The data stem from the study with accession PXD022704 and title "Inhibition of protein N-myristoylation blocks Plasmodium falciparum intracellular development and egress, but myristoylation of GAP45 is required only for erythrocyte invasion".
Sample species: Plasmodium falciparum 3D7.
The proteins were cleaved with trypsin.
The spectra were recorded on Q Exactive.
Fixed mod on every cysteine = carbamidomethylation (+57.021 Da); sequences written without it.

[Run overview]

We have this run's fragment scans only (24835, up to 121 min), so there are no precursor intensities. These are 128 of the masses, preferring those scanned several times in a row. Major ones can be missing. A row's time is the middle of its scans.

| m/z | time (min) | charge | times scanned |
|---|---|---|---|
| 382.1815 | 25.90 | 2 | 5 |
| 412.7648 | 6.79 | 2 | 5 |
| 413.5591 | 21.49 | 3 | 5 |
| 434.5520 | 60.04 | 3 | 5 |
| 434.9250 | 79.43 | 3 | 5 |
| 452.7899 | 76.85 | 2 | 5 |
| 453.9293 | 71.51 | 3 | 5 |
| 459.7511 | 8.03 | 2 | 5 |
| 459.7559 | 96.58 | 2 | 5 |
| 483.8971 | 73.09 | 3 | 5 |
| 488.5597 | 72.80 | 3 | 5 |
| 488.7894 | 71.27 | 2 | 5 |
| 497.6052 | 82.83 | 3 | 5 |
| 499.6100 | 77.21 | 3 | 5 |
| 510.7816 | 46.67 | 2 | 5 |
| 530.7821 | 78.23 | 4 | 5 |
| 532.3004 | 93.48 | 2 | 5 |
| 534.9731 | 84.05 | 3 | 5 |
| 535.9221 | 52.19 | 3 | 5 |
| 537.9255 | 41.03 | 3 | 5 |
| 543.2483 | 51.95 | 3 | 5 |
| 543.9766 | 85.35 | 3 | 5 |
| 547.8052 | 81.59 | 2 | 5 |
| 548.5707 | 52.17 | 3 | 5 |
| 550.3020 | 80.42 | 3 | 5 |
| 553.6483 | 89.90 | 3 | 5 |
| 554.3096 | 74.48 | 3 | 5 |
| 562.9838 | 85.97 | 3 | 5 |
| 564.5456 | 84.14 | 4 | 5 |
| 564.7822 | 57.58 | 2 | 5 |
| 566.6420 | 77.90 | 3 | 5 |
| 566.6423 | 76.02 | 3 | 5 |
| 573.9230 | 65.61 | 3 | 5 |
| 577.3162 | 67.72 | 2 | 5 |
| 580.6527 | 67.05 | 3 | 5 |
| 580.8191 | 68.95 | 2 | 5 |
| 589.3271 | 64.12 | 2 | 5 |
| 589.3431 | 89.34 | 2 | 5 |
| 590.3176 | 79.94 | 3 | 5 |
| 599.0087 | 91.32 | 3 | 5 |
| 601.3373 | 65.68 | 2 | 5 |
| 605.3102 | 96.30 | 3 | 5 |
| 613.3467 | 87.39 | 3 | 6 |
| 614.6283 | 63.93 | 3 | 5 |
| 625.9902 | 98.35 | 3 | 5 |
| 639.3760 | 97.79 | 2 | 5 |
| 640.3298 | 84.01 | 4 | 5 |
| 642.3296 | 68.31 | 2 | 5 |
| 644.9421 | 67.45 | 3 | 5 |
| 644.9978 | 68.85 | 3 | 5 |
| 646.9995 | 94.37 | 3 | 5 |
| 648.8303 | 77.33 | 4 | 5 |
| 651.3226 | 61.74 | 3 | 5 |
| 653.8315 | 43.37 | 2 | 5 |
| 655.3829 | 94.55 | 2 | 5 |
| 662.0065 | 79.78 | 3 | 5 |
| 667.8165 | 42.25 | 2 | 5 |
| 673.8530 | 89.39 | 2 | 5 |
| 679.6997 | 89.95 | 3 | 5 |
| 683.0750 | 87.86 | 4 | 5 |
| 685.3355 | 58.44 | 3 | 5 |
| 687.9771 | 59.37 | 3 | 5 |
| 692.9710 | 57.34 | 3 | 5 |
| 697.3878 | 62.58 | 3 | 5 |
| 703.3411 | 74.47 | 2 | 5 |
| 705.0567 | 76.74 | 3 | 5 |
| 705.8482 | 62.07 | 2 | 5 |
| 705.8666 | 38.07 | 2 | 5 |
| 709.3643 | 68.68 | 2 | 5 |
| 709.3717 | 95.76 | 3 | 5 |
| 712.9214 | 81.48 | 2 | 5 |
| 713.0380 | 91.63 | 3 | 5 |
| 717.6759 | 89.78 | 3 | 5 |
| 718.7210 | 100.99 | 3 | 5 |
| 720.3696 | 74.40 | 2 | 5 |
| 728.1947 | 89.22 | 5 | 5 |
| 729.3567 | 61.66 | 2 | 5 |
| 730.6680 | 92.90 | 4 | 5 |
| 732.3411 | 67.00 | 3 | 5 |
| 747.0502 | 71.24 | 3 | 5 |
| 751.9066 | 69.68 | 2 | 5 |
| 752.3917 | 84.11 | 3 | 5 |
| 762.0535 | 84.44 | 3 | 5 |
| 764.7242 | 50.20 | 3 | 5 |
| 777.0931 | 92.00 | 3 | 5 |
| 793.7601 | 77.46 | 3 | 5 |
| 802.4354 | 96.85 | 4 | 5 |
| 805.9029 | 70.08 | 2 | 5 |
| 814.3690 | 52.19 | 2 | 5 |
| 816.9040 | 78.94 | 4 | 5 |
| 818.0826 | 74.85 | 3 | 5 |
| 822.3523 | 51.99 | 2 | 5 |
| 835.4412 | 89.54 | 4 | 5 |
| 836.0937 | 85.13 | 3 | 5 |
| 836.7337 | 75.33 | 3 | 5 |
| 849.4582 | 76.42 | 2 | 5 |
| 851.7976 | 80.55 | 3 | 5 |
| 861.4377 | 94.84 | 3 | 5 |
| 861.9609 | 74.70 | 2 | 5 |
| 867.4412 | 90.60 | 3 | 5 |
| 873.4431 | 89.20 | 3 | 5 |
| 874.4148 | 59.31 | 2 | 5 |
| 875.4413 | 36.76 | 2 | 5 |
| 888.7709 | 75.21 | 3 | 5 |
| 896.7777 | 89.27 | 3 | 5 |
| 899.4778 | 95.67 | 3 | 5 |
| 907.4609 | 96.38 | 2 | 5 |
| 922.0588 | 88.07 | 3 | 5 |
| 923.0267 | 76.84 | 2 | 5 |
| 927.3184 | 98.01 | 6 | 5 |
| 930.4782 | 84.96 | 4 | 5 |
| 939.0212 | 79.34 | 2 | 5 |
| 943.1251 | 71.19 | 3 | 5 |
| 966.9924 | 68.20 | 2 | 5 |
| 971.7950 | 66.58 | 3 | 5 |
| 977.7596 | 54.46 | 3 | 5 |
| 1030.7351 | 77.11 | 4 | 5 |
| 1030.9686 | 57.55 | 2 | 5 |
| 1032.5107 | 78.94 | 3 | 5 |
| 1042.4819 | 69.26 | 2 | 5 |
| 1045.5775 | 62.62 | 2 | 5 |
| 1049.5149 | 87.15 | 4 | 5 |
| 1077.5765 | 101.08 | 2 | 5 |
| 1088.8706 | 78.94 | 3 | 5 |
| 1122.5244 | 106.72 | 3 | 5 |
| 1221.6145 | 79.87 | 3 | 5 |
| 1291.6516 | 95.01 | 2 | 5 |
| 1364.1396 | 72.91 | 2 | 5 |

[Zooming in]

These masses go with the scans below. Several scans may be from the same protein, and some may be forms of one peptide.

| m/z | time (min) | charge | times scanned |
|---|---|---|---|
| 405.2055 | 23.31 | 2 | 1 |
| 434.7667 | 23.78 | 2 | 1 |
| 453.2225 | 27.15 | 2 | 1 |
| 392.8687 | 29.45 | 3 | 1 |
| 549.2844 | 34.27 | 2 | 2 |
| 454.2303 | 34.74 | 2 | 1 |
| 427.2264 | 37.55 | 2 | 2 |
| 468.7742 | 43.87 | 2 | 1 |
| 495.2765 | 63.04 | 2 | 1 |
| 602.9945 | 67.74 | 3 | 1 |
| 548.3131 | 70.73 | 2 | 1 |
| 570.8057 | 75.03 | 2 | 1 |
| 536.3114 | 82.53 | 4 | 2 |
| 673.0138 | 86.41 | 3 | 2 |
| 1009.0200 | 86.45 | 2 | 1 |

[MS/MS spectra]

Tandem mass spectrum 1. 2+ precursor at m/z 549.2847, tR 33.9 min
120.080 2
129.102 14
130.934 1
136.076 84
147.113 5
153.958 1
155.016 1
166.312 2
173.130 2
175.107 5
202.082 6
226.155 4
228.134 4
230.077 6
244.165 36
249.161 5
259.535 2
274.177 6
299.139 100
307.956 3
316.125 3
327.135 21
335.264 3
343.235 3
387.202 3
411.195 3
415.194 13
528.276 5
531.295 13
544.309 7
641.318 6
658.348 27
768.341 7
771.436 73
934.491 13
Assignments:
147.113	y1 +K
244.165	y2 +P
343.235	y3 +V
544.309	y5 +SN
658.348	y6 +N
771.436	y7 +I
934.491	y8 +Y
327.135	b2 +YY
129.102	y1-H2O
226.155	y2-H2O
641.318	y6-NH3
299.139	a2
202.082	NS internal
228.134	IN internal
316.125	NSN internal
415.194	NSNV internal
136.076	Imm-Y
Putative peptide: YYINSNVPK - almost certain

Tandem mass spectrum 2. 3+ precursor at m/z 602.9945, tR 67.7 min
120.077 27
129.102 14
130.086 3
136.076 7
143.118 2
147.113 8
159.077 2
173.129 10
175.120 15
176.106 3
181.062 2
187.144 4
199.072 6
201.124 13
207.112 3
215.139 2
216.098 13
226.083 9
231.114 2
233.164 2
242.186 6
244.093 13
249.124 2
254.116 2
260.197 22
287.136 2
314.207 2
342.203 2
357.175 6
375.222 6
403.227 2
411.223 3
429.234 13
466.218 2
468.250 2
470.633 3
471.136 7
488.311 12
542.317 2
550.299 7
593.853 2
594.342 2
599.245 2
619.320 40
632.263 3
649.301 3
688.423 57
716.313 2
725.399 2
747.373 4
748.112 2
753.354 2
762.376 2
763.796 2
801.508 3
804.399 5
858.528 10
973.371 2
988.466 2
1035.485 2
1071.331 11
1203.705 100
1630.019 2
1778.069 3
Assignments:
147.113	y1 +K
260.197	y2 +I
375.222	y3 +D
488.311	y4 +L
688.423	y6 +SL
801.508	y7 +I
858.528	y8 +G
725.399	y13++
244.093	b2 +NE
357.175	b3 +I
747.373	b6 +KFD
129.102	y1-H2O
130.086	y1-NH3
242.186	y2-H2O
226.083	b2-H2O
468.250	b4-NH3
216.098	a2
314.207	ISL internal
342.203	LLD internal
429.234	SLLD internal
Putative peptide: NEIKFDNSGISLLDIK with an M+1 precursor - almost certain

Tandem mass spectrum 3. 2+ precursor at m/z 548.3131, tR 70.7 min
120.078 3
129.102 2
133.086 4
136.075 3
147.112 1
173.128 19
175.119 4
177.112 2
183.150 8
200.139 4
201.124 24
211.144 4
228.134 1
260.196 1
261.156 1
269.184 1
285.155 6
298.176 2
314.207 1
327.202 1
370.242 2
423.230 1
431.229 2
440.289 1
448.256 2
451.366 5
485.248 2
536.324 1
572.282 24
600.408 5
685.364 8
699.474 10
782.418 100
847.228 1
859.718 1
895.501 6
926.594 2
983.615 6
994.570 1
Assignments:
175.119	y1 +R
485.248	y3 +YF
572.282	y4 +S
685.364	y5 +I
782.418	y6 +P
895.501	y7 +L
448.256	y7++
201.124	b2 +SL
314.207	b3 +L
173.128	a2
183.150	LP-CO internal
211.144	LP internal
298.176	PIS internal
136.075	Imm-Y
Putative peptide: SLLPISYFR - almost certain

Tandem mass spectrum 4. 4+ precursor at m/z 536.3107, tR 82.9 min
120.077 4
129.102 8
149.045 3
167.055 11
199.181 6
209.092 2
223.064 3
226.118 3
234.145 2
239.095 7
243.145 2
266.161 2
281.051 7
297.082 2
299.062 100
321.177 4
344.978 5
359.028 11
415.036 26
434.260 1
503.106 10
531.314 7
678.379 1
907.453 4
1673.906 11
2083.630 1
Assignments:
234.145	y2 +SK
321.177	y3 +S
434.260	y4 +L
531.314	y5 +P
266.161	y5++
678.379	y6 +F
907.453	y8 +ND
1673.906	y15
129.102	y1-H2O
199.181	a2
Putative peptide: LLNKPSLDLLKNDFPLSSK - highly likely

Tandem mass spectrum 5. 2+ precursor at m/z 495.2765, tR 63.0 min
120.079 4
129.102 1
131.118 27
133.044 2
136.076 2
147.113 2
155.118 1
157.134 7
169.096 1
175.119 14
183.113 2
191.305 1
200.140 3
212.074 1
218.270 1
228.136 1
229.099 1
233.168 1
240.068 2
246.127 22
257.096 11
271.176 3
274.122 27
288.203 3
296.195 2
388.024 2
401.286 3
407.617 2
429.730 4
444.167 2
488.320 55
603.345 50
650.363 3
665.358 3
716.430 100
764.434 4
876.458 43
Assignments:
175.119	y1 +R
288.203	y2 +L
401.286	y3 +I
488.320	y4 +S
603.345	y5 +D
716.430	y6 +L
876.458	y7 +C
274.122	b2 +LC
271.176	y2-NH3
429.730	y7-H2O++
246.127	a2
133.044	Imm-C(cam)
Putative peptide: LCLDSILR - almost certain

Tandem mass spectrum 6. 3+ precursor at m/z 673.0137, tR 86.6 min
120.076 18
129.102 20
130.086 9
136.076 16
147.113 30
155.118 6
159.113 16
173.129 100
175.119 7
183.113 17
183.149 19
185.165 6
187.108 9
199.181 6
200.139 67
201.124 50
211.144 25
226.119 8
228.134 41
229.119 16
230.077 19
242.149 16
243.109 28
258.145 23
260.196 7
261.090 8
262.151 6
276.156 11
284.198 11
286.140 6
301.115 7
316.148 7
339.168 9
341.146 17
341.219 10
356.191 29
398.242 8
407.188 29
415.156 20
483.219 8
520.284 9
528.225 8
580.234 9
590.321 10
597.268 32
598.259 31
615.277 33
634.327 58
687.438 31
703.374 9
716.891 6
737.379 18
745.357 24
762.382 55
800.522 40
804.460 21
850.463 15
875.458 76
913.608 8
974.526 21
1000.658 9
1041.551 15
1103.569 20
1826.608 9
Assignments:
147.113	y1 +K
276.156	y2 +E
407.188	y3 +M
520.284	y4 +I
634.327	y5 +N
762.382	y6 +Q
875.458	y7 +I
974.526	y8 +V
1103.569	y9 +E
201.124	b2 +SI
615.277	b6
129.102	y1-H2O
130.086	y1-NH3
258.145	y2-H2O
745.357	y6-NH3
183.113	b2-H2O
597.268	b6-H2O
598.259	b6-NH3
173.129	a2
159.113	SV-CO internal
187.108	SV internal
229.119	VE internal
230.077	ND internal
242.149	IQ internal
243.109	QN internal
261.090	ME internal
301.115	DNA internal
316.148	SVE internal
356.191	IQN internal
415.156	NDNA internal
Putative peptide: SINDNAISVEVIQNIMEK - almost certain
Apparently also in the isolation window: NIIGIVPQDTILFNESIK (3+), giving b2 228.134, y2 260.196, b3 341.219, b4 398.242, y6 737.379, y7 850.463

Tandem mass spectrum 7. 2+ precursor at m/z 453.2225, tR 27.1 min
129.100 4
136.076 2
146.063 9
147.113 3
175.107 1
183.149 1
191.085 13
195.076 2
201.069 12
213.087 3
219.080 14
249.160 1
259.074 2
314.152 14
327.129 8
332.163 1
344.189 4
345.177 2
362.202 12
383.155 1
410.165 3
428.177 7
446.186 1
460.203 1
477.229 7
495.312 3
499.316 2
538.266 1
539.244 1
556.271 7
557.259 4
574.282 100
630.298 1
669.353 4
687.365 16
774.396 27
Assignments:
147.113	y1 +K
362.202	y3 +NT
477.229	y4 +D
574.282	y5 +P
687.365	y6 +L
344.189	y6++
774.396	y7 +S
219.080	b2 +MS
332.163	b3 +L
345.177	y3-NH3
460.203	y4-NH3
556.271	y5-H2O
557.259	y5-NH3
669.353	y6-H2O
201.069	b2-H2O
314.152	b3-H2O
191.085	a2
213.087	PD internal
327.129	PDN internal
428.177	PDNT internal
Putative peptide: MSLPDNTK - almost certain

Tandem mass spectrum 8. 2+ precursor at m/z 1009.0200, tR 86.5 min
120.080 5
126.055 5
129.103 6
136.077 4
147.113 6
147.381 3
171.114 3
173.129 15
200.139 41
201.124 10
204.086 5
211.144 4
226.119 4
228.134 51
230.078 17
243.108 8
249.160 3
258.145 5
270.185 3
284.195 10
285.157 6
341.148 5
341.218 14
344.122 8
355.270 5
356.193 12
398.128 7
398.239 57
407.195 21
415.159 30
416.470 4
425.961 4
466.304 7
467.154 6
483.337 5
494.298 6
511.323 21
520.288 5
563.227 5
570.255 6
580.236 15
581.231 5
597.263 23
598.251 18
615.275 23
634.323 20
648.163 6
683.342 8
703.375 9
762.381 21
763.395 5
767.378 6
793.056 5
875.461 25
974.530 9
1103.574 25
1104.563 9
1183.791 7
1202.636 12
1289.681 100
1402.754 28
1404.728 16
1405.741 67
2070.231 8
Same neutral mass as scan 6, at another charge and at about the same time. Recurring here: scan 6's y1, y3, y4, y5, y6, y7, y8 and y9.
Assignments:
147.113	y1 +K
407.195	y3 +ME
520.288	y4 +I
634.323	y5 +N
762.381	y6 +Q
875.461	y7 +I
974.530	y8 +V
1103.574	y9 +E
1202.636	y10 +V
1289.681	y11 +S
1402.754	y12 +I
201.124	b2 +SI
615.275	b6
129.103	y1-H2O
258.145	y2-H2O
597.263	b6-H2O
598.251	b6-NH3
173.129	a2
344.122	NDN internal
356.193	IQN internal
415.159	NDNA internal
Putative peptide: SINDNAISVEVIQNIMEK - almost certain
Apparently also in the isolation window: NIIGIVPQDTILFNESIK (2+), giving b2 228.134, b3 341.218, b4 398.239, b5 511.323, y12 1404.728

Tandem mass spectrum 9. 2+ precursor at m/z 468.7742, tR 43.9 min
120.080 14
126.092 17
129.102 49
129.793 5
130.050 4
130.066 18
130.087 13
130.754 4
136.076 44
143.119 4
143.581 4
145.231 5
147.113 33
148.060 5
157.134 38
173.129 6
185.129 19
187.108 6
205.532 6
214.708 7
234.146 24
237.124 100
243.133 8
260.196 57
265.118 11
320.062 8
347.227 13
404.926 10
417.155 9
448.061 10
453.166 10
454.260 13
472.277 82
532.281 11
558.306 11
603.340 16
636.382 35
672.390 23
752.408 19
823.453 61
Assignments:
147.113	y1 +K
234.146	y2 +S
347.227	y3 +L
752.408	y6 +EYL
823.453	y7 +A
185.129	b2 +IA
129.102	y1-H2O
130.087	y1-NH3
157.134	a2
136.076	Imm-Y
Putative peptide: IAEYLLSK - almost certain

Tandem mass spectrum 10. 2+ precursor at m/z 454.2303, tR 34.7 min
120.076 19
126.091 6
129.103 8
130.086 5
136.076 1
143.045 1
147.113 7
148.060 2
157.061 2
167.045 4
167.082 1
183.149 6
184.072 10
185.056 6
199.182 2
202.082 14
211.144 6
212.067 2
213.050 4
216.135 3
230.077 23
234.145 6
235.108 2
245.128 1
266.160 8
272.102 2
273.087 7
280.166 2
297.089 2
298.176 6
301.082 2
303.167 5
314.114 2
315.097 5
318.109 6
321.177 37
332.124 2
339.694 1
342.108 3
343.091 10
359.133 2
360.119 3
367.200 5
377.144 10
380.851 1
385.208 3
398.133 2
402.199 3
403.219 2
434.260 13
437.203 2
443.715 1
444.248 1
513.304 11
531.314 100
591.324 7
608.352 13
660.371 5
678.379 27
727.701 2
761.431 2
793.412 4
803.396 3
Against scan 4, the neutral mass is about 1234.77 Da lighter. Recurring here: that scan's y2, y3, y4, y5, y5++ and y6.
Assignments:
147.113	y1 +K
234.145	y2 +S
321.177	y3 +S
434.260	y4 +L
531.314	y5 +P
266.160	y5++
678.379	y6 +F
339.694	y6++
793.412	y7 +D
230.077	b2 +ND
377.144	b3 +F
129.103	y1-H2O
130.086	y1-NH3
216.135	y2-H2O
303.167	y3-H2O
513.304	y5-H2O
660.371	y6-H2O
212.067	b2-H2O
213.050	b2-NH3
359.133	b3-H2O
360.119	b3-NH3
202.082	a2
183.149	PL-CO internal
211.144	PL internal
245.128	FP internal
280.166	PLS-H2O internal
298.176	PLS internal
385.208	PLSS internal
Putative peptide: NDFPLSSK - almost certain

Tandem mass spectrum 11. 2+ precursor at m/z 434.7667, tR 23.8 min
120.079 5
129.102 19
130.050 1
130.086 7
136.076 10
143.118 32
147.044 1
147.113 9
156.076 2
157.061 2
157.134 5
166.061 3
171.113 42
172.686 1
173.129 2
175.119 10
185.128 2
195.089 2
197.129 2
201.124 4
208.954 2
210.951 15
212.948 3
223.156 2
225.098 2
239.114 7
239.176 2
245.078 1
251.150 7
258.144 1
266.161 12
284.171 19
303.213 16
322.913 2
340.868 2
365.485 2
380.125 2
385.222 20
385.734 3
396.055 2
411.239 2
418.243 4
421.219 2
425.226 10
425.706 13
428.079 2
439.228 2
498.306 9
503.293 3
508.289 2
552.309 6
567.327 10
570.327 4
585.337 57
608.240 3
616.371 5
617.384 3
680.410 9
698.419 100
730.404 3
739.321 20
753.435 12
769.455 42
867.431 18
Assignments:
147.113	y1 +K
284.171	y2 +H
385.222	y3 +T
498.306	y4 +L
585.337	y5 +S
698.419	y6 +L
769.455	y7 +A
171.113	b2 +VA
129.102	y1-H2O
130.086	y1-NH3
266.161	y2-H2O
567.327	y5-H2O
680.410	y6-H2O
143.118	a2
157.134	AL-CO internal
173.129	LS-CO internal
185.128	AL internal
201.124	LS internal
239.114	TH internal
439.228	SLTH internal
Putative peptide: VALSLTHK - almost certain

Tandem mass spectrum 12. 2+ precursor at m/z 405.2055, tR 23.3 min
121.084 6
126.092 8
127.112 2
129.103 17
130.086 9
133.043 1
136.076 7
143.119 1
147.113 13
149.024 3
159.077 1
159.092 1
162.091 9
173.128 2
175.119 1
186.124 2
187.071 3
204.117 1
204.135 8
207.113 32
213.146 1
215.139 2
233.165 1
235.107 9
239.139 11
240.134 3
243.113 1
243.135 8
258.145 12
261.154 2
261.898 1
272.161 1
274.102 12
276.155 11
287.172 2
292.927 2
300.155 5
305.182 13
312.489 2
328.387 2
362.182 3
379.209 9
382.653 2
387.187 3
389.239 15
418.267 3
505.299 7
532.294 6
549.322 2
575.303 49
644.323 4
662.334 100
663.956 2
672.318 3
Assignments:
147.113	y1 +K
276.155	y2 +E
389.239	y3 +L
575.303	y5 +GE
662.334	y6 +S
235.107	b2 +FS
129.103	y1-H2O
130.086	y1-NH3
258.145	y2-H2O
644.323	y6-H2O
207.113	a2
159.077	GE-CO internal
187.071	GE internal
215.139	EL-CO internal
243.135	EL internal
274.102	SGE internal
300.155	GEL internal
387.187	SGEL internal
Putative peptide: FSGELEK - more likely than not

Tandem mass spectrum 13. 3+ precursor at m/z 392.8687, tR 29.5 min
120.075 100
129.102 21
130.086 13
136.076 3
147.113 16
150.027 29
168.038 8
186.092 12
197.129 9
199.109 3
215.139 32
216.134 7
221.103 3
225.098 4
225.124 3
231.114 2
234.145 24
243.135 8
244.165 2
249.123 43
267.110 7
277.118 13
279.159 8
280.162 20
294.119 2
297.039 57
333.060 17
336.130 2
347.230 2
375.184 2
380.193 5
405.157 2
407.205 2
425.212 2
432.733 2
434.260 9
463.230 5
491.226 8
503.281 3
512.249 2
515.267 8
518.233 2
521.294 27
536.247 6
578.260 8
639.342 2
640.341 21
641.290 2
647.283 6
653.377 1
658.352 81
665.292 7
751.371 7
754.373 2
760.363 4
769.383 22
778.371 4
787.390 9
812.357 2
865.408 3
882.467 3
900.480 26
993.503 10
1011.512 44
Assignments:
147.113	y1 +K
234.145	y2 +S
347.230	y3 +I
434.260	y4 +S
521.294	y5 +S
658.352	y6 +H
787.390	y7 +E
900.480	y8 +L
515.267	y9++ +E
277.118	b2 +FE
129.102	y1-H2O
130.086	y1-NH3
216.134	y2-H2O
503.281	y5-H2O
640.341	y6-H2O
769.383	y7-H2O
882.467	y8-H2O
1011.512	y9-H2O
812.357	b7-H2O
463.230	b8-H2O++
249.123	a2
215.139	EL-CO internal
225.098	HS internal
225.124	EL-H2O internal
243.135	EL internal
267.110	EH internal
380.193	LEH internal
425.212	HSSI internal
Putative peptide: FELEHSSISK - almost certain

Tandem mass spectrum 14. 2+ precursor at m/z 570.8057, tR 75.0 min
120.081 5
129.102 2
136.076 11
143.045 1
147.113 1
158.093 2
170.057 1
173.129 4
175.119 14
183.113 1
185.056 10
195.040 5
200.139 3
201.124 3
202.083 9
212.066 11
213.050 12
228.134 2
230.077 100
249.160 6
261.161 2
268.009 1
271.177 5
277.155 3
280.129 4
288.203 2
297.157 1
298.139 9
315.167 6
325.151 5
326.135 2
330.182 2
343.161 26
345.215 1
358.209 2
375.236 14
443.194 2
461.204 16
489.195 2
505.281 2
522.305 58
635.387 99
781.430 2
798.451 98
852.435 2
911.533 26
Assignments:
175.119	y1 +R
288.203	y2 +L
375.236	y3 +S
522.305	y4 +F
635.387	y5 +I
798.451	y6 +Y
911.533	y7 +L
230.077	b2 +DN
343.161	b3 +L
158.093	y1-NH3
271.177	y2-NH3
358.209	y3-NH3
505.281	y4-NH3
781.430	y6-NH3
212.066	b2-H2O
213.050	b2-NH3
325.151	b3-H2O
326.135	b3-NH3
489.195	b4-NH3
202.083	a2
315.167	a3
173.129	SL-CO internal
183.113	SL-H2O internal
200.139	NL-CO internal
201.124	SL internal
228.134	NL internal
249.160	LY-CO internal
261.161	IF internal
277.155	LY internal
120.081	Imm-F
136.076	Imm-Y
Putative peptide: DNLYIFSLR - almost certain

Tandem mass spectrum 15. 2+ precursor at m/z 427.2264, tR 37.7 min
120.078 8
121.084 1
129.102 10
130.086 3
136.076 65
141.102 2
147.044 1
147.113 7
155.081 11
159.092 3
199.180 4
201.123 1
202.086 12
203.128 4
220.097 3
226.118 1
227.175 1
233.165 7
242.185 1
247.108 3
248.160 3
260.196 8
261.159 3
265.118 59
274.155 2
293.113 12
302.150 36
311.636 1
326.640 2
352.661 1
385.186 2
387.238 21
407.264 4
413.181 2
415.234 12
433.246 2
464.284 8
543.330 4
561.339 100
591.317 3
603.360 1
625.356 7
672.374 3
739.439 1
Assignments:
147.113	y1 +K
260.196	y2 +I
407.264	y3 +F
464.284	y4 +G
561.339	y5 +P
293.113	b2 +YE
129.102	y1-H2O
130.086	y1-NH3
242.185	y2-H2O
672.374	y6-H2O
265.118	a2
155.081	PG internal
233.165	FI-CO internal
261.159	FI internal
302.150	PGF internal
415.234	PGFI internal
136.076	Imm-Y
Putative peptide: YEPGFIK - almost certain

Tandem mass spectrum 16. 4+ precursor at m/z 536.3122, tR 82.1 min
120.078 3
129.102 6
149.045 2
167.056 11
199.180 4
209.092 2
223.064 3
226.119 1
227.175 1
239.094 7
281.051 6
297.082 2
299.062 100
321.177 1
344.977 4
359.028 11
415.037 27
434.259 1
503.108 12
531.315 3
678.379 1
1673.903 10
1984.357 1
The same precursor as scan 4. The peaks in common include that scan's y3, y4, y5, y6 and y15.
Assignments:
321.177	y3 +SSK
434.259	y4 +L
531.315	y5 +P
678.379	y6 +F
1673.903	y15
227.175	b2 +LL
129.102	y1-H2O
199.180	a2
120.078	Imm-F
Putative peptide: LLNKPSLDLLKNDFPLSSK - highly likely

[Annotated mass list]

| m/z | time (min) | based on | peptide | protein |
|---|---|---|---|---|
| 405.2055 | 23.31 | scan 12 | FSGELEK (uncertain) | Uncharacterized protein (Q8IKP8), if the peptide is right |
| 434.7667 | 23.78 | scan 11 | VALSLTHK | Voltage-dependent anion-selective channel protein, putative (Q8ILE3) |
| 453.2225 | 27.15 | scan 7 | MSLPDNTK | Voltage-dependent anion-selective channel protein, putative (Q8ILE3) |
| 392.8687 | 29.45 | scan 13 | FELEHSSISK | Voltage-dependent anion-selective channel protein, putative (Q8ILE3) |
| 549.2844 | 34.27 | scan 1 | YYINSNVPK | Uncharacterized protein (Q8IKP8) |
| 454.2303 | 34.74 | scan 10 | NDFPLSSK | Voltage-dependent anion-selective channel protein, putative (Q8ILE3) |
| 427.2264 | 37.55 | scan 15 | YEPGFIK | Voltage-dependent anion-selective channel protein, putative (Q8ILE3) |
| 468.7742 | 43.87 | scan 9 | IAEYLLSK | Uncharacterized protein (Q8IKP8) |
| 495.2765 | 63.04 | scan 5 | LCLDSILR | Uncharacterized protein (Q8IKP8) |
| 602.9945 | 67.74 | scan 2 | NEIKFDNSGISLLDIK with an M+1 precursor | Voltage-dependent anion-selective channel protein, putative (Q8ILE3) |
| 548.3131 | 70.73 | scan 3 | SLLPISYFR | Uncharacterized protein (Q8IKP8) |
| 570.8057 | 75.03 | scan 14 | DNLYIFSLR | Voltage-dependent anion-selective channel protein, putative (Q8ILE3) |
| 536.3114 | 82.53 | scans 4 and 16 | LLNKPSLDLLKNDFPLSSK | Voltage-dependent anion-selective channel protein, putative (Q8ILE3) |
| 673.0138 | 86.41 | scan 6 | SINDNAISVEVIQNIMEK | Voltage-dependent anion-selective channel protein, putative (Q8ILE3) |
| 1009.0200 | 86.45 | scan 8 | SINDNAISVEVIQNIMEK | Voltage-dependent anion-selective channel protein, putative (Q8ILE3) |

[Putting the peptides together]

- Scans 1, 3, 5 and 9: 4 peptides of Uncharacterized protein (PF3D7_1458300, Q8IKP8). These scans cover residues 587-594, 766-774, 1471-1479 and 1518-1525 of its 1528 residues. Scan 12 may belong here too.
- Scans 2, 4, 6, 7, 8, 10, 11, 13, 14, 15 and 16: 9 peptides of Voltage-dependent anion-selective channel protein, putative (PF3D7_1432100, Q8ILE3). These scans cover residues 6-34, 64-86, 172-180, 202-219, 248-255 and 273-280 of its 289 residues.